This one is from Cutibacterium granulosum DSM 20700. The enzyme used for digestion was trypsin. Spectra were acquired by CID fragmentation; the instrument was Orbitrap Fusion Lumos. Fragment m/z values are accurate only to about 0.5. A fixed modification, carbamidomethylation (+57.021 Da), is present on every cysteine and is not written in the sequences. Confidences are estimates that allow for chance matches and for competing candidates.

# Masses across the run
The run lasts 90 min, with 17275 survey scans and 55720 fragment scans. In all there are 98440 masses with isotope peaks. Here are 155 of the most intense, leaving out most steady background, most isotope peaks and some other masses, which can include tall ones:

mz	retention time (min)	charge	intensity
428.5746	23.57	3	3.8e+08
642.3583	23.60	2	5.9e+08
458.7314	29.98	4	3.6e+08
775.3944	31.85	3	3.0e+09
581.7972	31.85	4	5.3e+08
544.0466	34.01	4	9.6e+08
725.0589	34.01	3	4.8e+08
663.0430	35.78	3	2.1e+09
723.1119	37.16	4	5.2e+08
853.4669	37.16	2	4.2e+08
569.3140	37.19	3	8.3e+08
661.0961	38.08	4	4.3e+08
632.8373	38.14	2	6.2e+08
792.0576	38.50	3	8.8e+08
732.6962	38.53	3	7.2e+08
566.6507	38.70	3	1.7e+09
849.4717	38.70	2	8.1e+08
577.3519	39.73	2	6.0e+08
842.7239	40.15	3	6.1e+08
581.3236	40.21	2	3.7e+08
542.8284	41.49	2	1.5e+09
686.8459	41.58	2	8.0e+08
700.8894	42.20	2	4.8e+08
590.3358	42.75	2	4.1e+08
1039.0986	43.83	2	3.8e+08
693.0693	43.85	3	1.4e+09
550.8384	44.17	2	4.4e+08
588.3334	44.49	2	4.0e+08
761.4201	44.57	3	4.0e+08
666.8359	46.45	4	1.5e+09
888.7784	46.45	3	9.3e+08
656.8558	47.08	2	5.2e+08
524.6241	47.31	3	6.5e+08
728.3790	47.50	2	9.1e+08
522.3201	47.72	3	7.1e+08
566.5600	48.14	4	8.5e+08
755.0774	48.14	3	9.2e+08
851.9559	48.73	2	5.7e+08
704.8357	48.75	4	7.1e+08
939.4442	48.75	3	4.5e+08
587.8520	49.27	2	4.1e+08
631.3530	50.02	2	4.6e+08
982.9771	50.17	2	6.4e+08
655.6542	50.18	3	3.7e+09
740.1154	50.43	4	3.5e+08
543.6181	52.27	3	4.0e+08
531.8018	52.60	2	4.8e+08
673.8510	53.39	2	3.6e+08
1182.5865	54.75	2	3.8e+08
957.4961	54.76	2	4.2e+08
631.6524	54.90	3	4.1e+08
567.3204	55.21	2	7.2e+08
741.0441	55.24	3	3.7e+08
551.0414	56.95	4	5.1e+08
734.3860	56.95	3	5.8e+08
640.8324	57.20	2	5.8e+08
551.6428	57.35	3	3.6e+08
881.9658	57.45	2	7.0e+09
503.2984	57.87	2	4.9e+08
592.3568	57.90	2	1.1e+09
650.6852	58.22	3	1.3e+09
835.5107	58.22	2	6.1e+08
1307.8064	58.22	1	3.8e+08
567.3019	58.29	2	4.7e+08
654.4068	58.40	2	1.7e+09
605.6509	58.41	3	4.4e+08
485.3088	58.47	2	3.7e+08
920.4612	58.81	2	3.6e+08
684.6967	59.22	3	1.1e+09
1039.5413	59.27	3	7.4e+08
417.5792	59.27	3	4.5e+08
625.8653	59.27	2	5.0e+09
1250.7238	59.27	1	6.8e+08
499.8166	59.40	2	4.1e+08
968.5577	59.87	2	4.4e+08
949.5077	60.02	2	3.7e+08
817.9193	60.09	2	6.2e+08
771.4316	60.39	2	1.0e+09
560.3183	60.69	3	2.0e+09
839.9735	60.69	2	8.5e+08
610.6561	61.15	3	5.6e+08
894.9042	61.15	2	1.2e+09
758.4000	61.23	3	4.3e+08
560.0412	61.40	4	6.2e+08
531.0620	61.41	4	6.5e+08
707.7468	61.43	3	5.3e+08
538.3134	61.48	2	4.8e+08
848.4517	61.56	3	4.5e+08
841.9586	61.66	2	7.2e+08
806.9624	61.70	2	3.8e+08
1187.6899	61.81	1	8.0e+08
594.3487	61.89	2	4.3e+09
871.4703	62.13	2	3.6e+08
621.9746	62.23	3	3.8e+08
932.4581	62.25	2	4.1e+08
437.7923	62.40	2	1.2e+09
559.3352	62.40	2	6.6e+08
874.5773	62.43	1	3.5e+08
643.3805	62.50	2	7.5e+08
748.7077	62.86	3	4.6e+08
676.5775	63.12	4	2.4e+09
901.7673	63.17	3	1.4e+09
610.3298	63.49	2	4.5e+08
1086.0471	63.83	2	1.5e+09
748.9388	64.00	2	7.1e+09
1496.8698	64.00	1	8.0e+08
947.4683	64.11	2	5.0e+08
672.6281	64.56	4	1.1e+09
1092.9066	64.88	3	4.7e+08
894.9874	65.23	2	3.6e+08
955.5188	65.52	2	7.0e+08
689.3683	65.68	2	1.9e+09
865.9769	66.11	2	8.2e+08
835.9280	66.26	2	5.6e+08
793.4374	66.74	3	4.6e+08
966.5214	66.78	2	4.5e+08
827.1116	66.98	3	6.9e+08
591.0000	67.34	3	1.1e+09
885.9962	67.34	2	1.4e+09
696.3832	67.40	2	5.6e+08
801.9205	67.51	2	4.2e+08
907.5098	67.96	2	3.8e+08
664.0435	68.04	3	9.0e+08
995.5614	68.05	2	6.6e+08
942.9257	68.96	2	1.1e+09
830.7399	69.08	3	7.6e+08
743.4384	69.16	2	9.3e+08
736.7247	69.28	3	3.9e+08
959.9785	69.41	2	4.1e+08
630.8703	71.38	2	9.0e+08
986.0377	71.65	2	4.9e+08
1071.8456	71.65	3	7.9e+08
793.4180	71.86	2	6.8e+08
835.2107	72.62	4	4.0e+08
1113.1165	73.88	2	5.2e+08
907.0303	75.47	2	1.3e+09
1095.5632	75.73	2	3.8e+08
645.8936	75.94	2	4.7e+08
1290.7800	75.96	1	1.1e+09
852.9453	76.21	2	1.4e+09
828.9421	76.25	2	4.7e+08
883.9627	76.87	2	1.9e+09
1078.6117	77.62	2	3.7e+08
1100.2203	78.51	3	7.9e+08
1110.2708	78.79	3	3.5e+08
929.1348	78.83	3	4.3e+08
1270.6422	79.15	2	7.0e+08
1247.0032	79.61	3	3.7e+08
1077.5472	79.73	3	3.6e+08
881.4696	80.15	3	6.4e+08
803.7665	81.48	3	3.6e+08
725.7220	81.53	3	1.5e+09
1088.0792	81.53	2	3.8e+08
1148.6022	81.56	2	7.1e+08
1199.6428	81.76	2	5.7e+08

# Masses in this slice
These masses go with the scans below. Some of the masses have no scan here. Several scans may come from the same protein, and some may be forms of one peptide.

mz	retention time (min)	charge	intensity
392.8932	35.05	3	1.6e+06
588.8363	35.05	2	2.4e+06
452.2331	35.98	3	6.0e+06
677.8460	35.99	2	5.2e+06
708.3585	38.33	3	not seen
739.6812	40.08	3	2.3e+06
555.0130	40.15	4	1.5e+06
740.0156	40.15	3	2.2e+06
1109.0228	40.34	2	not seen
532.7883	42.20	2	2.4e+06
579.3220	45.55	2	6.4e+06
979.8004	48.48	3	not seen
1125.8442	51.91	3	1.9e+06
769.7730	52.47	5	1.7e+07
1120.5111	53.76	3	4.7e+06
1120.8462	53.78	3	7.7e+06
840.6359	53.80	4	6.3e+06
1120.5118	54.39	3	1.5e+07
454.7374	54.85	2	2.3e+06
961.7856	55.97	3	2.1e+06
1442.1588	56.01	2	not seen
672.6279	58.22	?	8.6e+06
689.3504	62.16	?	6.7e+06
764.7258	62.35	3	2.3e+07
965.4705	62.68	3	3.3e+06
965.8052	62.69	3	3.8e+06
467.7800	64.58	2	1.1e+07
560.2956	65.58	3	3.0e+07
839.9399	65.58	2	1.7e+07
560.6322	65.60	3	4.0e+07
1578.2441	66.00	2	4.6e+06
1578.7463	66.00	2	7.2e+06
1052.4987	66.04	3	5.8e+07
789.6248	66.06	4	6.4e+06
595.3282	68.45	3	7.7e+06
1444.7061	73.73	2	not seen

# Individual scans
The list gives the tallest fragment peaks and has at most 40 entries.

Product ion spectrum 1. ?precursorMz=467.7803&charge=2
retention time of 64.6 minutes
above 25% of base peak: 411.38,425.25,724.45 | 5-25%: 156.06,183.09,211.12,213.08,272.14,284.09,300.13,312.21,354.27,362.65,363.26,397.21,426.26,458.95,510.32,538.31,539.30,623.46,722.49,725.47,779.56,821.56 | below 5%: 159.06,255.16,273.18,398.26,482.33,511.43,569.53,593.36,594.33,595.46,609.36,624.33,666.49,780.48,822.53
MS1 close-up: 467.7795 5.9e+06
Fragment ions: y1 156.06, W immonium 159.06, a2 183.09, b2 211.12, y2 213.08, y3 312.21, y6++ 362.65, b3 397.21, b3 iso1 398.26, y7++ 411.38, y4 425.25, y4 iso1 426.26, prec-H2O++ 458.95, a4 482.33, b4 510.32, b4 iso1 511.43, y5 538.31, y5 iso1 539.30, b5 623.46, b5 iso1 624.33, b6 722.49, y6 724.45, y6 iso1 725.47, b7 779.56, b7 iso1 780.48, y7 821.56, y7 iso1 822.53
Peptide call: LPWILVGH
Reliability: high
Protein: Hydrolase, alpha/beta fold family protein (H641_07702, U1EVI8)

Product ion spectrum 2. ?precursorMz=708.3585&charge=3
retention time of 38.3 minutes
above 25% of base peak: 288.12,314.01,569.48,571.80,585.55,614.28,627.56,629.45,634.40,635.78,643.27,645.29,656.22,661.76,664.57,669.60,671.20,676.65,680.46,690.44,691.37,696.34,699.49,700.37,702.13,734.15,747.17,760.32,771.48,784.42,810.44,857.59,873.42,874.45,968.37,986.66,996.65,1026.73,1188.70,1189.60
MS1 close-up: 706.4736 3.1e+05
Fragment ions: b5-NH3 614.28, y5 671.20, y14++ 747.17, y6 or b15++ 784.42, y8 968.37
Peptide call: QYTTHPSAVGIIALDEHDR
Reliability: medium
Protein: ADP-ribose pyrophosphatase (L860_03355, A0A9X5R1D5), if the peptide is right

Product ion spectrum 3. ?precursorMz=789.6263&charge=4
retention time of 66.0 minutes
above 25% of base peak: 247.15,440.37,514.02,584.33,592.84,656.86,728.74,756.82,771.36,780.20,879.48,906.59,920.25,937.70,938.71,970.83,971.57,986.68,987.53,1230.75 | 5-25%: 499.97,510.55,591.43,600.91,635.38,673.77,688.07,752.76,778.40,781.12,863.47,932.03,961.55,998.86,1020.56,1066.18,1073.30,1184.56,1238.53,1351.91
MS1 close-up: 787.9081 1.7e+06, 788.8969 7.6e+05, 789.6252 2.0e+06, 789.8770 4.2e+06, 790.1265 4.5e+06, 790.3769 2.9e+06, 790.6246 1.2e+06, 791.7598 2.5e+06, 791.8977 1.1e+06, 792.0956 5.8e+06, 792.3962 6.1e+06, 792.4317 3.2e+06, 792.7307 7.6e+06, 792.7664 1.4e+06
Fragment ions: y2 247.15, b9++ 440.37, y8++ or b5 510.55, b10++ 514.02, b12++ 592.84, y5 635.38, b9 879.48, b27+++ or y17++ 937.70, b28+++ 970.83, y18++ 986.68, b12 1184.56
Peptide call: GLTTHAGQLFSAPVGEALGIESHCSCEVLD
Reliability: low
Protein: Alanine dehydrogenase (H641_02918, U1F0M3), if the peptide is right

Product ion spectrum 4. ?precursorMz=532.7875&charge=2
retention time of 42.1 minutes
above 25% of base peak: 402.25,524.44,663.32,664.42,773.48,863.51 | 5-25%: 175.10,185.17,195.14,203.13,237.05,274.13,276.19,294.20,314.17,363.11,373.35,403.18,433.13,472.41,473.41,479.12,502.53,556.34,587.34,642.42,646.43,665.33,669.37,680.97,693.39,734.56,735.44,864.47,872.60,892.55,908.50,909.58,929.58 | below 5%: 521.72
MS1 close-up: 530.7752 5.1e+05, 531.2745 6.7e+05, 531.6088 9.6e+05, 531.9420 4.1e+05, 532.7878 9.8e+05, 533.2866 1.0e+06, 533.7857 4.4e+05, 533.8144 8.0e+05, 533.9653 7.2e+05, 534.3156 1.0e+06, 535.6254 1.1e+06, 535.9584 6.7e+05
Fragment ions: y1 175.10, a3 373.35, y4 402.25, y4 iso1 403.18, y6-H2O or b5-NH3 646.43, b5 663.32, b8-H2O 872.60, y8 908.50
Peptide call: RMLFDLGGR
Reliability: high
Protein: Metal-dependent phosphoesterase (H641_02262, U1GIB9)

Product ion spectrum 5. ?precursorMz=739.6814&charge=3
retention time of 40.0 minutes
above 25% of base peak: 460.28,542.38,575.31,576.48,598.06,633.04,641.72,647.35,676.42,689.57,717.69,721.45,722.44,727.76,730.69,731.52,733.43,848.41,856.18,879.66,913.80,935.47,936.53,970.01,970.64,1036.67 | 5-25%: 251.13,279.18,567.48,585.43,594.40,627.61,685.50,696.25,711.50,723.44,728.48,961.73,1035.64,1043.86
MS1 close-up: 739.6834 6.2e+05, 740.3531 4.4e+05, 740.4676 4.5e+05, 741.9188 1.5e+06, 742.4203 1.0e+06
Fragment ions: a2 251.13, b2 279.18, y4 460.28, y5 575.31, b10-H2O++ 576.48, b10++ 585.43, b11-H2O++ 633.04, b11++ 641.72, y18+++ 647.35, y6 676.42, b12++ 685.50, y19+++ 696.25, y14++ 730.69, y7 733.43, y8 848.41, y16++ 856.18, b16++ 879.66, y17++ 913.80, y9 935.47, y9 iso1 936.53, y18++ 970.01, y19++ 1043.86
Peptide call: MFIDLHTHSSISDGTDSPTR
Reliability: high
Protein: Metal-dependent phosphoesterase (H641_02262, U1GIB9)

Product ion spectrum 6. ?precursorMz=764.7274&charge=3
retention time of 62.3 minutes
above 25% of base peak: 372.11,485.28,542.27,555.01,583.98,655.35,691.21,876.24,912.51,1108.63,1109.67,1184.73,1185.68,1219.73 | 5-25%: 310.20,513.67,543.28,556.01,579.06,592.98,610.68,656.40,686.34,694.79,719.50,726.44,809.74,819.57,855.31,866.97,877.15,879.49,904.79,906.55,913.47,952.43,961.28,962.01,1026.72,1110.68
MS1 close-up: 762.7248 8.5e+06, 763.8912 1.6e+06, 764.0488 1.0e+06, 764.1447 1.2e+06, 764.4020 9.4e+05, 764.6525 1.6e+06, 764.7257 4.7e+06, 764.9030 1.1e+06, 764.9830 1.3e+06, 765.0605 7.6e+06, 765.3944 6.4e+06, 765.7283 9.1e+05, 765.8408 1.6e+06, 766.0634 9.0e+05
Fragment ions: y3 372.11, y4 485.28, y5 542.27, y5 iso1 543.28, y11++ 555.01, b12-H2O++ 583.98, b12++ 592.98, y6 655.35, y6 iso1 656.40, b14++ 691.21, b15++ 719.50, y7 726.44, b17++ 819.57, y8 855.31, b18-H2O++ 866.97, b18++ 876.24, b9 879.49, b19++ 904.79, y9 912.51, y9 iso1 913.47, b20++ 961.28, b10 1026.72, y11 1108.63, y11 iso1 1109.67, b12 1184.73
Peptide call: GLTTHAGQLFSAPVGEALGIESH
Reliability: fairly high
Protein: Alanine dehydrogenase (H641_02918, U1F0M3)

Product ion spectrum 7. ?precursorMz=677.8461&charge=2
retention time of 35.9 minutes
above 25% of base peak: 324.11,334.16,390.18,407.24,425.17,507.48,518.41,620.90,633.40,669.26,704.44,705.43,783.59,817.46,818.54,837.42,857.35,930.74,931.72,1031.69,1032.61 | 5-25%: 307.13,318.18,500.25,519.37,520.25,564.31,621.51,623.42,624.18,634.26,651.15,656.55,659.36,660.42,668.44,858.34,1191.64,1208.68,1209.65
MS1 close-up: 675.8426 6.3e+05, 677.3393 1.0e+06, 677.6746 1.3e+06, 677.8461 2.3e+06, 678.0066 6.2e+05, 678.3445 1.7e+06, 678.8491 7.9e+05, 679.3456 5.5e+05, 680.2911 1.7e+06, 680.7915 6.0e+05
Fragment ions: b2-NH3 307.13, b2 324.11, y3 390.18, b3-H2O 407.24, b3 425.17, y4-H2O 500.25, y9-H2O++ 507.48, y4 518.41, y4 iso1 519.37, b4-H2O 520.25, a5 623.42, y5 633.40, y5 iso1 634.26, prec-H2O++ 669.26, y6 704.44, y6 iso1 705.43, y7 817.46, y7 iso1 818.54, b7 837.42, y8 930.74, y8 iso1 931.72, y9 1031.69, y9 iso1 1032.61, y10 1191.64, b10 1208.68, b10 iso1 1209.65
Peptide call: YCTLLADKGWK
Reliability: high
Protein: Alanine dehydrogenase (H641_02918, U1F0M3)

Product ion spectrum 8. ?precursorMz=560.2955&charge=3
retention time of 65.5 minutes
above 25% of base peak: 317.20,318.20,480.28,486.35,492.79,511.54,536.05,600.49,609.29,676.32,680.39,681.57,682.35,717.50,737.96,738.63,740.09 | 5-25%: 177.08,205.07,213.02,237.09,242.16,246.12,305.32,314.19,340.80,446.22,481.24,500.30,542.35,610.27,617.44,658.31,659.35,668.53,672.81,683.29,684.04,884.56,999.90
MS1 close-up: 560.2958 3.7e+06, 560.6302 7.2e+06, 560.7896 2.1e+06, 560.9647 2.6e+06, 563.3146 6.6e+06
Fragment ions: a2 177.08, b2 205.07, y2 246.12, y5++ 305.32, y3 317.20, y6++ 340.80, b4 446.22, y4 480.28, y4 iso1 481.24, b9++ 500.30, y9++ 511.54, b10++ 536.05, b5-NH3 542.35, b11++ 600.49, y5 609.29, y5 iso1 610.27, y11++ 617.44, b6 658.31, b6 iso1 659.35, y6 680.39, b13++ 717.50, y13++ 737.96, y8 884.56
Peptide call: GFIQLVHGFAEYAAR
Reliability: high
Protein: Hydrolase, alpha/beta fold family protein (H641_07702, U1EVI8)

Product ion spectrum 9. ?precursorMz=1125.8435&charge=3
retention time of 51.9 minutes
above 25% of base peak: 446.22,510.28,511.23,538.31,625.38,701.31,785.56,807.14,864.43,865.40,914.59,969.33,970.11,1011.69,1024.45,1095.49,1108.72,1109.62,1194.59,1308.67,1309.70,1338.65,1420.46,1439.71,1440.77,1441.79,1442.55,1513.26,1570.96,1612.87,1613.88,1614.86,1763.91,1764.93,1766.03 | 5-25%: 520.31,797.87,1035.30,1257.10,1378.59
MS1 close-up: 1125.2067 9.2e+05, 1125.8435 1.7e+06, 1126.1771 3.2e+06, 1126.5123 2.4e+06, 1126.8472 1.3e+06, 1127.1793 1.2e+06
Fragment ions: y4 510.28, y4 iso1 511.23, b5-H2O 520.31, b5 538.31, y5 625.38, b6 701.31, y14++ 807.14, b7 864.43, y18++ 969.33, b8 1024.45, a9 1095.49, b10 1194.59, b11 1308.67, b11 iso1 1309.70, y12 1378.59, b12 1439.71, b12 iso1 1440.77, y14 1612.87, b16 1763.91
Peptide call: VHDSVYYCVANMPGAVPHTSTYSLTN(deam)STM(ox)R
Reliability: fairly high
Protein: Alanine dehydrogenase (H641_02918, U1F0M3)

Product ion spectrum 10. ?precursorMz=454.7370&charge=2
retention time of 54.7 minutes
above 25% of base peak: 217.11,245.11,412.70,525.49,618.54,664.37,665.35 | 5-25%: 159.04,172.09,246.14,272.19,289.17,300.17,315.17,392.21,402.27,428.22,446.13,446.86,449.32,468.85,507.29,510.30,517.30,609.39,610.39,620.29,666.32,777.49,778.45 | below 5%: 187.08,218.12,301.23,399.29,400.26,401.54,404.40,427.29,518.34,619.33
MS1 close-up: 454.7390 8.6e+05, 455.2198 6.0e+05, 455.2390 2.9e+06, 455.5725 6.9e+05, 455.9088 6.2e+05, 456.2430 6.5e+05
Fragment ions: a2 217.11, b2 245.11, y3-NH3 272.19, y3 289.17, b3 392.21, y4 402.27, b4 507.29, y5 517.30, y5 iso1 518.34, b5 620.29, y6 664.37, y6 iso1 665.35, y7 777.49
Peptide call: MLFDLGGR
Reliability: high
Protein: Metal-dependent phosphoesterase (H641_02262, U1GIB9)

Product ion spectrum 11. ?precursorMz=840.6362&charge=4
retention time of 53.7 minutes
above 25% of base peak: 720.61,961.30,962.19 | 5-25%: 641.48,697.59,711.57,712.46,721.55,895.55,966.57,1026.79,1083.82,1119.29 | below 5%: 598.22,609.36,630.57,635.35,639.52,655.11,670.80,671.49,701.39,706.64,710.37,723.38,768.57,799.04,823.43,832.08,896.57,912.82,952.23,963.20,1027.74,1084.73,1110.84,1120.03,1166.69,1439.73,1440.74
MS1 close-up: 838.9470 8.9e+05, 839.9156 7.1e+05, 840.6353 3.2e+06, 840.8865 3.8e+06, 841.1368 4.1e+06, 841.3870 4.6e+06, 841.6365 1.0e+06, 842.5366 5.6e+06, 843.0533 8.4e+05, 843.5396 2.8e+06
Relative to scan 9, this peptide measures about 15.99 Da lighter. The peaks in common include scan 9's b6 and b12. Shifted by that mass, divided by the ion's charge: scan 9's y5 to 609.36, y14++ to 799.04, y18++ to 961.30.
Fragment ions: y5 609.36, b6 701.39, y6 710.37, b12-H2O++ 711.57, b12++ 720.61, y14++ 799.04, y7 823.43, y18++ 961.30, y19++ 1026.79, y20++ 1083.82, y21++ 1119.29, b12 1439.73, b12 iso1 1440.74
Peptide call: VHDSVYYCVANMPGAVPHTSTYSLTN(deam)STMR
Reliability: fairly high
Protein: Alanine dehydrogenase (H641_02918, U1F0M3)

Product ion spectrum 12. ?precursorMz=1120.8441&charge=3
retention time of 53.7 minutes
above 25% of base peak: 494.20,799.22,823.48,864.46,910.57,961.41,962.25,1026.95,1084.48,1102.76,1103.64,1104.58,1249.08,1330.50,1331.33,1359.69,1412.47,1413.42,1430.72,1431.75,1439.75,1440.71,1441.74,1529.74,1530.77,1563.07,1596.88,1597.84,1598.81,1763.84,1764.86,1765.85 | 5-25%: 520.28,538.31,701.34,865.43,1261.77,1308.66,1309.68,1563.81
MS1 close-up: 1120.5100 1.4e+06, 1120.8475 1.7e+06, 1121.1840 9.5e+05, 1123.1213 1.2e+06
Fragment ions: y4 494.20, b5-H2O 520.28, b5 538.31, b6 701.34, y14++ 799.22, y7 823.48, b7 864.46, b7 iso1 865.43, y8 910.57, y18++ 961.41, y19++ 1026.95, y20++ 1084.48, y23++ 1249.08, y11 1261.77, b11 1309.68, y24++ 1330.50, y25++ 1412.47, b12 1440.71, b12 iso1 1441.74, y28++ 1563.07, y14 1596.88, y14 iso1 1597.84, b16 1764.86, b16 iso1 1765.85
Peptide call: VHDSVYYCVAN(deam)MPGAVPHTSTYSLTN(deam)STMR
Reliability: very low
Protein: Alanine dehydrogenase (H641_02918, U1F0M3), if the peptide is right

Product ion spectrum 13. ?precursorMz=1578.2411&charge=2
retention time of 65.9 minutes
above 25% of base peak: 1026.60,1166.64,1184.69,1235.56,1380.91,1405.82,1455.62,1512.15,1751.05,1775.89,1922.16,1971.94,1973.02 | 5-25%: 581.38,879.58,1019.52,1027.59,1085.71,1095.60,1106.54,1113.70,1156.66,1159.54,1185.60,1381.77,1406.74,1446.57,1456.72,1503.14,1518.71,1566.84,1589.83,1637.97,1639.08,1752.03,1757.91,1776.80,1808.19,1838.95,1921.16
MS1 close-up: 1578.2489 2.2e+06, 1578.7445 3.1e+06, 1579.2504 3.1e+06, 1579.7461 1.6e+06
Compared with scan 6, the neutral mass is about 863.31 Da heavier. The peaks in common include scan 6's b9, b10 and b12. Moved by the same mass: that scan's y3 to 1235.56 (y10 here), y6 to 1518.71 (y13 here), y7 to 1589.83 (y14 here), y9 to 1775.89 (y16 here), y11 to 1971.94 (y18 here).
Fragment ions: b6 581.38, b9 879.58, y8 1019.52, b10 1026.60, b10 iso1 1027.59, a11 1085.71, b11-H2O 1095.60, y9 1106.54, b11 1113.70, a12 1156.66, b12-H2O 1166.64, b12 1184.69, b12 iso1 1185.60, y10 1235.56, b14 1380.91, b14 iso1 1381.77, y12 or b27++ 1405.82, b28++ 1455.62, b29++ 1512.15, y13 1518.71, b16 1566.84, y14 1589.83, b17 1637.97, b17 iso1 1639.08, b18 1751.05, b18 iso1 1752.03, y16-H2O 1757.91, y16 1775.89, y16 iso1 1776.80, b19 1808.19, b20 1921.16, b20 iso1 1922.16, y18 1971.94, y18 iso1 1973.02
Peptide call: GLTTHAGQLFSAPVGEALGIESHCSCEVLD
Reliability: high
Protein: Alanine dehydrogenase (H641_02918, U1F0M3)

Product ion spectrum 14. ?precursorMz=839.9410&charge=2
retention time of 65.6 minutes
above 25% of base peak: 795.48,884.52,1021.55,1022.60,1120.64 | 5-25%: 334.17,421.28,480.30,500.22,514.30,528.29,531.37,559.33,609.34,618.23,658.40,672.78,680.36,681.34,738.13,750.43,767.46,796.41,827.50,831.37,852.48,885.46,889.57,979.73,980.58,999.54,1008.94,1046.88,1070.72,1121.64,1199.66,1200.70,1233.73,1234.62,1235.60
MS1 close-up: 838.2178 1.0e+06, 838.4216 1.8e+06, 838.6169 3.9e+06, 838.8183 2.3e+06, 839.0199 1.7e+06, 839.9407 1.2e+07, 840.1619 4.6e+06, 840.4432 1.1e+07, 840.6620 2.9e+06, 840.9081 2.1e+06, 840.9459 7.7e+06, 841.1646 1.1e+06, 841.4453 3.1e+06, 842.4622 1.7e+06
The same neutral mass as scan 8, in a different charge state and at about the same time. Recurring here: that scan's b6, b9++, y4, y5, y6, y8 and y13++.
Fragment ions: y4 480.30, b9++ 500.22, a5 531.37, b5 559.33, y5 609.34, b6 658.40, y6 680.36, y13++ 738.13, a7 767.46, b7 795.48, b7 iso1 796.41, y7 827.50, b8 852.48, y8 884.52, y8 iso1 885.46, b9 999.54, y9 1021.55, y9 iso1 1022.60, b10 1070.72, y10 1120.64, y10 iso1 1121.64, b11 1199.66, b11 iso1 1200.70, y11 1233.73, y11 iso1 1234.62
Peptide call: GFIQLVHGFAEYAAR
Reliability: high
Protein: Hydrolase, alpha/beta fold family protein (H641_07702, U1EVI8)

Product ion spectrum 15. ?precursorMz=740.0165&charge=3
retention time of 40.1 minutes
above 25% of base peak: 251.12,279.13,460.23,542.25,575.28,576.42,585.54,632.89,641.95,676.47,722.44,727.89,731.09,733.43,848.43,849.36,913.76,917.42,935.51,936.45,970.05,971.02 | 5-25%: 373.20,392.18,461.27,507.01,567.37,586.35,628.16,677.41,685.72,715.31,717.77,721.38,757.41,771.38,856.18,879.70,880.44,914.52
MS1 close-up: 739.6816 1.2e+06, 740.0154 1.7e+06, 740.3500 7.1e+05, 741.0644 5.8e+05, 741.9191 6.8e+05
Fragment ions: a2 251.12, b2 279.13, y3 373.20, b3 392.18, y4 460.23, y4 iso1 461.27, b4 507.01, y5 575.28, b10++ 585.54, b11++ 641.95, y6 676.47, y6 iso1 677.41, b12++ 685.72, y7-H2O 715.31, y14++ 731.09, y7 733.43, b6 757.41, b14++ 771.38, y8 848.43, y8 iso1 849.36, y16++ 856.18, b16++ 879.70, y17++ 913.76, y9 935.51, y9 iso1 936.45, y18++ 970.05
Peptide call: MFIDLHTHSSISDGTDSPTR picked at isotope +1
Reliability: high
Protein: Metal-dependent phosphoesterase (H641_02262, U1GIB9)

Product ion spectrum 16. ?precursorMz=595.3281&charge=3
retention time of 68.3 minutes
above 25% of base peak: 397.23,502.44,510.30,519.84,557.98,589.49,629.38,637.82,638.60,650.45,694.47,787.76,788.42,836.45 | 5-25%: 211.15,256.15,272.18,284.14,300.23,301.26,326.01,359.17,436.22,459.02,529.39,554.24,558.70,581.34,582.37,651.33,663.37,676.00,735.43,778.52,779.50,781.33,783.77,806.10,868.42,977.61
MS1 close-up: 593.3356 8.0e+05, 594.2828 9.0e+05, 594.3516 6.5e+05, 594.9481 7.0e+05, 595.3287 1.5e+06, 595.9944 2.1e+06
Compared with scan 1, the neutral mass is about 849.42 Da heavier. The peaks in common include that scan's b2, b3 and b4. Shifted by that mass, divided by the ion's charge: that scan's y6++ to 787.76 (y14++ here), y7++ to 836.45 (y15++ here).
Fragment ions: b2 211.15, y3 359.17, b3 397.23, b8++ 459.02, b9++ 502.44, b4 510.30, y15+++ 557.98, y11++ 581.34, prec-H2O+++ 589.49, y12++ 637.82, y6 650.45, y6 iso1 651.33, y13++ 694.47, y14-H2O++ 778.52, y7 781.33, y14++ 787.76, y15++ 836.45, y8 868.42
Peptide call: LPWILVGHSMGSFLAR
Reliability: high
Protein: Hydrolase, alpha/beta fold family protein (H641_07702, U1EVI8)

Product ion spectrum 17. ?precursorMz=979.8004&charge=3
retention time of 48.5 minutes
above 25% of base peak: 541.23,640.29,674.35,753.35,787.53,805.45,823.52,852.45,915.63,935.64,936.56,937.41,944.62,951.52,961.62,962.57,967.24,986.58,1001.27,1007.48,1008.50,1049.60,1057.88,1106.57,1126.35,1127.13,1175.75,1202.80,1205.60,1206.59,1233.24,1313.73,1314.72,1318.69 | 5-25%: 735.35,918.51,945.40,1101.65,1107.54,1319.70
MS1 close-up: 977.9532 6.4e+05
Fragment ions: y6 674.35, y7 787.53, b7-H2O 805.45, b7 823.52, y8 915.63, b16++ or b8-H2O 918.51, y17-H2O++ 935.64, b8 936.56, b8 iso1 937.41, y17++ 944.62, b17-H2O++ 967.24, y9 986.58, y18++ 1001.27, b9 1049.60, y19++ 1057.88, y10 1101.65, b10 1106.57, b10 iso1 1107.54, y20++ 1126.35, y21++ 1175.75, y22++ 1233.24, y12 1313.73, y12 iso1 1314.72
Peptide call: EKDVDVHLLGYGCHPDDAQLGAELER picked at isotope +1
Reliability: high
Protein: Metal-dependent phosphoesterase (H641_02262, U1GIB9)

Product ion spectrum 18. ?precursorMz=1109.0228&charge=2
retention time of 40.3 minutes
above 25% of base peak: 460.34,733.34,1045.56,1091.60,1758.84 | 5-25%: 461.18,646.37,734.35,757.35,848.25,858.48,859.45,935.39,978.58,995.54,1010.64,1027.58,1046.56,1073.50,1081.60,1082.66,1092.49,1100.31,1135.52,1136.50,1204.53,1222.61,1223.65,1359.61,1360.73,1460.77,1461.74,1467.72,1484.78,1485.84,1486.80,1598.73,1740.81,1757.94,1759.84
Same neutral mass as scan 5, at another charge and at about the same time. Recurring here: that scan's y4, y7, y8 and y9.
Fragment ions: y4 460.34, y4 iso1 461.18, y7 733.34, y7 iso1 734.35, b6 757.35, y8 848.25, b7 858.48, y9 935.39, b8-NH3 978.58, b8 995.54, b9 1082.66, prec-H2O++ 1100.31, y11 1135.52, y12-H2O 1204.53, y12 1222.61, y13 1359.61, y13 iso1 1360.73, y14 1460.77, y14 iso1 1461.74, b13 1484.78, b13 iso1 1485.84, b16 1757.94
Peptide call: MFIDLHTHSSISDGTDSPTR
Reliability: fairly high
Protein: Metal-dependent phosphoesterase (H641_02262, U1GIB9)

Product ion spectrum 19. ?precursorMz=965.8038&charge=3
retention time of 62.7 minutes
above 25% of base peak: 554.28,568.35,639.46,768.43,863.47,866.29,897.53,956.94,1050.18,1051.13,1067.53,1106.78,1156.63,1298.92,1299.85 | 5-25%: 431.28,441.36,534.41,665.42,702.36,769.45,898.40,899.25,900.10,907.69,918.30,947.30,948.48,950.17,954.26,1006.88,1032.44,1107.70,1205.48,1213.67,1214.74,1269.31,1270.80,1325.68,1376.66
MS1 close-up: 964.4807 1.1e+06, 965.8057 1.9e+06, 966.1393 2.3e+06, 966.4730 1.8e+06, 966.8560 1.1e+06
Fragment ions: y5 431.28, a6 441.36, y11++ 534.41, y6 568.35, y7 639.46, b8-H2O or y13++ 665.42, y8 768.43, y25+++ 866.29, y9 897.53, y9 iso1 898.40, y26+++ or y17++ 899.25, b28+++ 907.69, y27+++ 918.30, y18++ 950.17, y19++ 1006.88, y20++ 1050.18, y11 1067.53, y21++ 1106.78, y23++ 1213.67, y25++ 1298.92, y27++ 1376.66
Peptide call: AAGVGLDVISLTDHDTFDGLEEAHAAGGR picked at isotope +1
Reliability: high
Protein: Metal-dependent phosphoesterase (H641_02262, U1GIB9)

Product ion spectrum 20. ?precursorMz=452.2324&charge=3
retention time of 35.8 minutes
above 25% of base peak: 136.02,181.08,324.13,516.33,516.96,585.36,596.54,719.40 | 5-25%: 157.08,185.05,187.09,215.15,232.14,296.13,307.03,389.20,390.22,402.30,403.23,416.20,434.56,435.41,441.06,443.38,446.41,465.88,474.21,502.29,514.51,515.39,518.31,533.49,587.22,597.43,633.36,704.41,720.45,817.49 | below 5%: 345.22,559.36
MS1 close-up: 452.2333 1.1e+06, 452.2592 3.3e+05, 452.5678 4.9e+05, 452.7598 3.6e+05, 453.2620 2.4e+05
Same neutral mass as scan 7, at another charge and at about the same time. The peaks in common include that scan's b2, y3, y4, y6 and y7.
Fragment ions: Y immonium 136.02, a2 296.13, b2 324.13, y3 390.22, prec-H2O+++ 446.41, y8++ 465.88, b8-H2O++ 474.21, y9++ 516.33, y4 518.31, y10++ 596.54, y6 704.41, y7 817.49
Peptide call: YCTLLADKGWK
Reliability: high
Protein: Alanine dehydrogenase (H641_02918, U1F0M3)

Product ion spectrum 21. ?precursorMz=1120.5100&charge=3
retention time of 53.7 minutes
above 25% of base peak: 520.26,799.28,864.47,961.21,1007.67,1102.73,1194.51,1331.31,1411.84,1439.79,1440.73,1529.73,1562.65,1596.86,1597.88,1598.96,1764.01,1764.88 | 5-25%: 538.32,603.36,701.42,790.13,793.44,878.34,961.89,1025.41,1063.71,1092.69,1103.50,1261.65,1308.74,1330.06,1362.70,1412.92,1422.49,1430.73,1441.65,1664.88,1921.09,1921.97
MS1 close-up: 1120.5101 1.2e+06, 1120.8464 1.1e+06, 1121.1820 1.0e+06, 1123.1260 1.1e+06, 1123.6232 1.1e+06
The same neutral mass as scan 11, in a different charge state and at about the same time. The peaks in common include that scan's b6, b12, y14++ and y18++.
Fragment ions: b5-H2O 520.26, b5 538.32, b6 701.42, y14++ 799.28, b7 864.47, y18++ 961.21, b10 1194.51, y11 1261.65, b11 1308.74, y24++ 1330.06, y12 1362.70, y25++ 1411.84, b12 1439.79, b12 iso1 1440.73, y28++ 1562.65, y14 1596.86, y14 iso1 1597.88, b15 1664.88, b16 1764.01, b16 iso1 1764.88, y18 1921.09, y18 iso1 1921.97
Peptide call: VHDSVYYCVANMPGAVPHTSTYSLTN(deam)STMR
Reliability: medium
Protein: Alanine dehydrogenase (H641_02918, U1F0M3), if the peptide is right

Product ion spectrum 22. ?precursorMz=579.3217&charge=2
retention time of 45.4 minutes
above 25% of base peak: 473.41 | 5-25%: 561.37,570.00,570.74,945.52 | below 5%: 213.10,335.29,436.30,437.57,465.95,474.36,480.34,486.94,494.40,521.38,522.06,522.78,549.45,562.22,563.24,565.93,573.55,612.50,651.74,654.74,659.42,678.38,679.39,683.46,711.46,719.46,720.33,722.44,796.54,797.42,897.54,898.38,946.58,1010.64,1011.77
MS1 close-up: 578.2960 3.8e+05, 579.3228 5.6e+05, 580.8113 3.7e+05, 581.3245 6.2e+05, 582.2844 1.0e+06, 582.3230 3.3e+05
Fragment ions: b2 213.10, y3 436.30, y8++ 473.41, b5 480.34, y4 549.45, y5 678.38, y5 iso1 679.39, b7 722.44, y8 945.52, y8 iso1 946.58
Peptide call: VLPGIEITCR
Reliability: high
Protein: Metal-dependent phosphoesterase (H641_02262, U1GIB9)

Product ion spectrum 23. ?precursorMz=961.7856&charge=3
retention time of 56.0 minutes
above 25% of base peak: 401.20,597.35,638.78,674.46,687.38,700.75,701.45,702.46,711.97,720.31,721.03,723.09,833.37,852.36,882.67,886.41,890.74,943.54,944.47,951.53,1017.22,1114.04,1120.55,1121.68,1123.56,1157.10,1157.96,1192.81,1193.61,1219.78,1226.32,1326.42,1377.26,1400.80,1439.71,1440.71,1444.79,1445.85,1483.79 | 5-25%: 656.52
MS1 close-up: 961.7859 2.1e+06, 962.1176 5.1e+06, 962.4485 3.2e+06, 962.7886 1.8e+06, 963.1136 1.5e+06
Compared with scan 11, this peptide measures about 476.18 Da lighter. The peaks in common include scan 11's b6, b12 and b12++. Shifted by that mass, divided by the ion's charge: scan 11's y18++ to 723.09 (y14++ here).
Fragment ions: y5 597.35, y13++ 674.46, b19+++ 700.75, b6 701.45, b6 iso1 702.46, b12++ 720.31, y14++ 723.09, b16++ 882.67, y8 886.41, y10 1120.55, y10 iso1 1121.68, b9 1123.56, y11 1219.78, b12 1439.71, b12 iso1 1440.71, y14 1444.79, y14 iso1 1445.85
Peptide call: VHDSVYYCVANMPGAVPHTSTYSLTN
Reliability: fairly high
Protein: Alanine dehydrogenase (H641_02918, U1F0M3)

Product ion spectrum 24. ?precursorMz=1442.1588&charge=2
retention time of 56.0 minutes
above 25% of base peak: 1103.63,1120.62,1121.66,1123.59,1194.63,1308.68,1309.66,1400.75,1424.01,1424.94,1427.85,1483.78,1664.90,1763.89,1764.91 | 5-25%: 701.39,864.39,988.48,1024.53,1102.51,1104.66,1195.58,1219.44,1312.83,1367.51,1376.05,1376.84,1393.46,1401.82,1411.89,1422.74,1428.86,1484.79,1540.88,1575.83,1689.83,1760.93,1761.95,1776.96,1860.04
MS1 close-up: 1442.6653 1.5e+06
Same neutral mass as scan 23, at another charge and at about the same time. Shared peaks include scan 23's b6, b9 and y10.
Fragment ions: b6 701.39, b7 864.39, b8 1024.53, y10-NH3 1103.63, y10-NH3 iso1 1104.66, y10 1120.62, y10 iso1 1121.66, b9 1123.59, b10 1194.63, b10 iso1 1195.58, b11 1308.68, b11 iso1 1309.66, b12-NH3 1422.74, y15 1575.83, b15 1664.90, y16 1689.83, y17 1760.93, y17 iso1 1761.95, b16 1763.89, b16 iso1 1764.91, y18 1860.04
Peptide call: VHDSVYYCVANMPGAVPHTSTYSLTN
Reliability: fairly high
Protein: Alanine dehydrogenase (H641_02918, U1F0M3)

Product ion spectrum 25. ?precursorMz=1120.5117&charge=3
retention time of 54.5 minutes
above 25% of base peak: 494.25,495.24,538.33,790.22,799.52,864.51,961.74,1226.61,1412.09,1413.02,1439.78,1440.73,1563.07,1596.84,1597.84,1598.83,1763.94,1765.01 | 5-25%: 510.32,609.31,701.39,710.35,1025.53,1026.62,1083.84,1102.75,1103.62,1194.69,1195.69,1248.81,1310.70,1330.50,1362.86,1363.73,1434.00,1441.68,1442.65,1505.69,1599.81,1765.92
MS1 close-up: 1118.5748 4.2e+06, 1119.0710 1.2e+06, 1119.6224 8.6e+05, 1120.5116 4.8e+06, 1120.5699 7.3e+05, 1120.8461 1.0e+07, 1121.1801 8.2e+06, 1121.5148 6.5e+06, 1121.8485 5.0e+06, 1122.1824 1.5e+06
The same neutral mass as scan 11, in a different charge state. Shared peaks include scan 11's b6, b12, y5, y6 and y20++.
Fragment ions: y4 494.25, y4 iso1 495.24, a5 510.32, b5 538.33, y5 609.31, b6 701.39, y6 710.35, b7 864.51, y20++ 1083.84, b10 1194.69, b10 iso1 1195.69, y23++ 1248.81, y24++ 1330.50, y12 1362.86, y12 iso1 1363.73, y25++ 1412.09, b26++ 1434.00, b12 1439.78, y14 1596.84, b16 1763.94, b16 iso1 1765.01
Peptide call: VHDSVYYCVANMPGAVPHTSTYSLTN(deam)STMR
Reliability: fairly high
Protein: Alanine dehydrogenase (H641_02918, U1F0M3)

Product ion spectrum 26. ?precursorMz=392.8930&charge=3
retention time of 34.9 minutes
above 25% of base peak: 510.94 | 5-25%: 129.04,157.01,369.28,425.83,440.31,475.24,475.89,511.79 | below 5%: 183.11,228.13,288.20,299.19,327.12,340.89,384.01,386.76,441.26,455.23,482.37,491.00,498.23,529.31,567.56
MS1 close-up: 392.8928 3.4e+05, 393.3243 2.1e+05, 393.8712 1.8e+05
Fragment ions: a2 129.04, b2 157.01, b4 327.12, y6++ 369.28, y7++ 425.83, b5 440.31, b5 iso1 441.26, y8++ 475.24, y9++ 510.94
Peptide call: GVAVLAHPWAR
Reliability: high
Protein: Metal-dependent phosphoesterase (H641_02262, U1GIB9)

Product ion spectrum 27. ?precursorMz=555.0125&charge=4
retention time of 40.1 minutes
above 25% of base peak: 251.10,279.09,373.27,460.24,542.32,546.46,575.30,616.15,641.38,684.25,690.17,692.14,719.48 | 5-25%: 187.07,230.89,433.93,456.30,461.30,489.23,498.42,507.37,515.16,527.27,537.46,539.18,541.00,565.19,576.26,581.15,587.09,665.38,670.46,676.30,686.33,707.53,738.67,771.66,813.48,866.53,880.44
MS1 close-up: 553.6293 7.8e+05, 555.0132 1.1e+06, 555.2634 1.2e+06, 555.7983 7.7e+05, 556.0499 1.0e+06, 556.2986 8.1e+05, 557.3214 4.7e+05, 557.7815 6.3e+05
Same neutral mass as scan 5, in a different charge state and at about the same time. The peaks in common include scan 5's b2, y4, y5 and y6.
Fragment ions: y4++ 230.89, a2 251.10, b2 279.09, y3 373.27, y4 460.24, b4-H2O 489.23, b8++ 498.42, b4 507.37, y5 575.30, y5 iso1 576.26, y6 676.30, b14++ 771.66
Peptide call: MFIDLHTHSSISDGTDSPTR
Reliability: fairly high
Protein: Metal-dependent phosphoesterase (H641_02262, U1GIB9)

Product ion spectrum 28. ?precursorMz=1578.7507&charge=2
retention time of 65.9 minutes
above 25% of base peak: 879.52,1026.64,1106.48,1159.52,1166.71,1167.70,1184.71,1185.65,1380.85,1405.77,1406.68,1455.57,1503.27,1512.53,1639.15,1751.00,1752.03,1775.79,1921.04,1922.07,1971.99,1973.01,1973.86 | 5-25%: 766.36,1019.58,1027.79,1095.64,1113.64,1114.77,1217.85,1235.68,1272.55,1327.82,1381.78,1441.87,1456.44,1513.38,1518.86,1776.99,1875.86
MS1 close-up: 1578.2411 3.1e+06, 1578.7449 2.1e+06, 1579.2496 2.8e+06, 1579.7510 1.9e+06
Fragment ions: b8 766.36, b9 879.52, y8 1019.58, b10 1026.64, b10 iso1 1027.79, b11-H2O 1095.64, y9 1106.48, b11 1113.64, b11 iso1 1114.77, b12-H2O 1166.71, b12-H2O iso1 1167.70, b12 1184.71, b12 iso1 1185.65, b24++ 1217.85, y10 1235.68, b14 1380.85, b14 iso1 1381.78, y12 or b27++ 1405.77, y13 1518.86, b18 1751.00, b18 iso1 1752.03, y16 1775.79, y16 iso1 1776.99, b20 1921.04, b20 iso1 1922.07, y18 1971.99, y18 iso1 1973.01
Peptide call: GLTTHAGQLFSAPVGEALGIESHCSCEVLD picked at isotope +1
Reliability: fairly high
Protein: Alanine dehydrogenase (H641_02918, U1F0M3)

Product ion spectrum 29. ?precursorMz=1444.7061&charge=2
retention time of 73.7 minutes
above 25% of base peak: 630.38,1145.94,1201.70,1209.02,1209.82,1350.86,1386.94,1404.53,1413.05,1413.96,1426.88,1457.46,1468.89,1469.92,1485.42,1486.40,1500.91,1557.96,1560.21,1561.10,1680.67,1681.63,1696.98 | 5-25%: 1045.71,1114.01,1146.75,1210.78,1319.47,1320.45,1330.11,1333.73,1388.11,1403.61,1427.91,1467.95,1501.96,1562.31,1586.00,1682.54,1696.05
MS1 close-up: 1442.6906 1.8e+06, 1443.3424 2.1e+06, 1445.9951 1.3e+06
Fragment ions: none
Peptide call: no peptide assigned

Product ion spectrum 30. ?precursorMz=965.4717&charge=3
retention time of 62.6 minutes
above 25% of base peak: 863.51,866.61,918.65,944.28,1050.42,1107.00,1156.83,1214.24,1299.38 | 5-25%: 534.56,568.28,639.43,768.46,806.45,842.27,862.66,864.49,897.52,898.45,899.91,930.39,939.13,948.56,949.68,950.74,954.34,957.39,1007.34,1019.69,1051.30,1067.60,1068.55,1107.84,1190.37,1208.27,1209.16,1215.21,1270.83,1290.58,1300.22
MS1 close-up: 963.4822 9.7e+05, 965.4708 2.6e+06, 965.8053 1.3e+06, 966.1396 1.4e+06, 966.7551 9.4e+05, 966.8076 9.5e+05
Fragment ions: y11++ 534.56, y6 568.28, y7 639.43, y8 768.46, y16++ 842.27, y9 897.52, y20++ 1050.42, y11 1067.60, y21++ 1107.00
Peptide call: AAGVGLDVISLTDHDTFDGLEEAHAAGGR
Reliability: fairly high
Protein: Metal-dependent phosphoesterase (H641_02262, U1GIB9)

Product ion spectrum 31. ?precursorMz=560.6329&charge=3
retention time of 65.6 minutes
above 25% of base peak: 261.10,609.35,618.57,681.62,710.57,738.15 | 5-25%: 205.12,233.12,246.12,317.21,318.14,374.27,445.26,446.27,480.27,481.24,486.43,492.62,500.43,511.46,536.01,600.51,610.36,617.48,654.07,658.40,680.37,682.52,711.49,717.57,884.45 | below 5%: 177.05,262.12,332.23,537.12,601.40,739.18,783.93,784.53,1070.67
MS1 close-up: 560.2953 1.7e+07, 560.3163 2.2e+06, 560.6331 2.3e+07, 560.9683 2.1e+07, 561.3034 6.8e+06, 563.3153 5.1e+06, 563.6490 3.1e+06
Fragment ions: a2 177.05, b2 205.12, y2 246.12, y3 317.21, y10+++ 374.27, b4 446.27, y4 480.27, y4 iso1 481.24, b9++ 500.43, y9++ 511.46, b10++ 536.01, b11++ 600.51, y5 609.35, y5 iso1 610.36, y11++ 617.48, b6 658.40, y6 680.37, y12++ 681.62, b13++ 717.57, y13++ 738.15, y8 884.45, b10 1070.67
Peptide call: GFIQLVHGFAEYAAR picked at isotope +1
Reliability: high
Protein: Hydrolase, alpha/beta fold family protein (H641_07702, U1EVI8)

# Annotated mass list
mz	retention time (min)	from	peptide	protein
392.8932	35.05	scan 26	GVAVLAHPWAR	Metal-dependent phosphoesterase (U1GIB9)
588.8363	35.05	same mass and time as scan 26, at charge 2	GVAVLAHPWAR	Metal-dependent phosphoesterase (U1GIB9)
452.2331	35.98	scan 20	YCTLLADKGWK	Alanine dehydrogenase (U1F0M3)
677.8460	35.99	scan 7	YCTLLADKGWK	Alanine dehydrogenase (U1F0M3)
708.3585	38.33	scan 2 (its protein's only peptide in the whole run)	QYTTHPSAVGIIALDEHDR (uncertain)	ADP-ribose pyrophosphatase (A0A9X5R1D5), if the peptide is right (rests on one peptide)
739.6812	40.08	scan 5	MFIDLHTHSSISDGTDSPTR	Metal-dependent phosphoesterase (U1GIB9)
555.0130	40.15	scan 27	MFIDLHTHSSISDGTDSPTR	Metal-dependent phosphoesterase (U1GIB9)
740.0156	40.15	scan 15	MFIDLHTHSSISDGTDSPTR picked at isotope +1	Metal-dependent phosphoesterase (U1GIB9)
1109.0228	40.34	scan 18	MFIDLHTHSSISDGTDSPTR	Metal-dependent phosphoesterase (U1GIB9)
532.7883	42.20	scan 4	RMLFDLGGR	Metal-dependent phosphoesterase (U1GIB9)
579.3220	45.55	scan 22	VLPGIEITCR	Metal-dependent phosphoesterase (U1GIB9)
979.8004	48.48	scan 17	EKDVDVHLLGYGCHPDDAQLGAELER picked at isotope +1	Metal-dependent phosphoesterase (U1GIB9)
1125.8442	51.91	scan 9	VHDSVYYCVANMPGAVPHTSTYSLTN(deam)STM(ox)R	Alanine dehydrogenase (U1F0M3)
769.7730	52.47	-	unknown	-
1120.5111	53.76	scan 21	VHDSVYYCVANMPGAVPHTSTYSLTN(deam)STMR (uncertain)	Alanine dehydrogenase (U1F0M3), if the peptide is right
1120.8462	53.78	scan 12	VHDSVYYCVAN(deam)MPGAVPHTSTYSLTN(deam)STMR (only a guess)	Alanine dehydrogenase (U1F0M3), if the peptide is right
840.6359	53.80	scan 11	VHDSVYYCVANMPGAVPHTSTYSLTN(deam)STMR	Alanine dehydrogenase (U1F0M3)
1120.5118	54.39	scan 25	VHDSVYYCVANMPGAVPHTSTYSLTN(deam)STMR	Alanine dehydrogenase (U1F0M3)
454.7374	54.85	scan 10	MLFDLGGR	Metal-dependent phosphoesterase (U1GIB9)
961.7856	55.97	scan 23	VHDSVYYCVANMPGAVPHTSTYSLTN	Alanine dehydrogenase (U1F0M3)
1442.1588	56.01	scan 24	VHDSVYYCVANMPGAVPHTSTYSLTN	Alanine dehydrogenase (U1F0M3)
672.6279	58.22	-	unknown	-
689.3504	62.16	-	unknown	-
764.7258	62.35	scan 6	GLTTHAGQLFSAPVGEALGIESH	Alanine dehydrogenase (U1F0M3)
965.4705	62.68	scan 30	AAGVGLDVISLTDHDTFDGLEEAHAAGGR	Metal-dependent phosphoesterase (U1GIB9)
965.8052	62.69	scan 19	AAGVGLDVISLTDHDTFDGLEEAHAAGGR picked at isotope +1	Metal-dependent phosphoesterase (U1GIB9)
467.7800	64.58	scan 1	LPWILVGH	Hydrolase, alpha/beta fold family protein (U1EVI8)
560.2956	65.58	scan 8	GFIQLVHGFAEYAAR	Hydrolase, alpha/beta fold family protein (U1EVI8)
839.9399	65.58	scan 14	GFIQLVHGFAEYAAR	Hydrolase, alpha/beta fold family protein (U1EVI8)
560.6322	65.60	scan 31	GFIQLVHGFAEYAAR picked at isotope +1	Hydrolase, alpha/beta fold family protein (U1EVI8)
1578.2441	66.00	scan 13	GLTTHAGQLFSAPVGEALGIESHCSCEVLD	Alanine dehydrogenase (U1F0M3)
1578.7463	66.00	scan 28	GLTTHAGQLFSAPVGEALGIESHCSCEVLD picked at isotope +1	Alanine dehydrogenase (U1F0M3)
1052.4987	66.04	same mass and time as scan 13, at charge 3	GLTTHAGQLFSAPVGEALGIESHCSCEVLD	Alanine dehydrogenase (U1F0M3)
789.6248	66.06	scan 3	GLTTHAGQLFSAPVGEALGIESHCSCEVLD (uncertain)	Alanine dehydrogenase (U1F0M3), if the peptide is right
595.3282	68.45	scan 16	LPWILVGHSMGSFLAR	Hydrolase, alpha/beta fold family protein (U1EVI8)
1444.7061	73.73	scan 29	unknown	-

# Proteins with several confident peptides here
- Scans 1, 8, 14, 16 and 31: 3 peptides of Hydrolase, alpha/beta fold family protein (H641_07702, U1EVI8). These scans cover residues 27-41 and 103-118 of its 132 residues.
- Scans 4, 5, 10, 15, 17, 18, 19, 22, 26, 27 and 30: 7 peptides of Metal-dependent phosphoesterase (H641_02262, U1GIB9). These scans cover residues 1-20, 25-53, 58-93, 184-194 and 229-237 of its 284 residues.
- Scans 6, 7, 9, 11, 13, 20, 23, 24, 25 and 28: 5 peptides of Alanine dehydrogenase (H641_02918, U1F0M3). These scans cover residues 290-330 and 342-371 of its 371 residues. Scans 3, 12 and 21 may belong here too.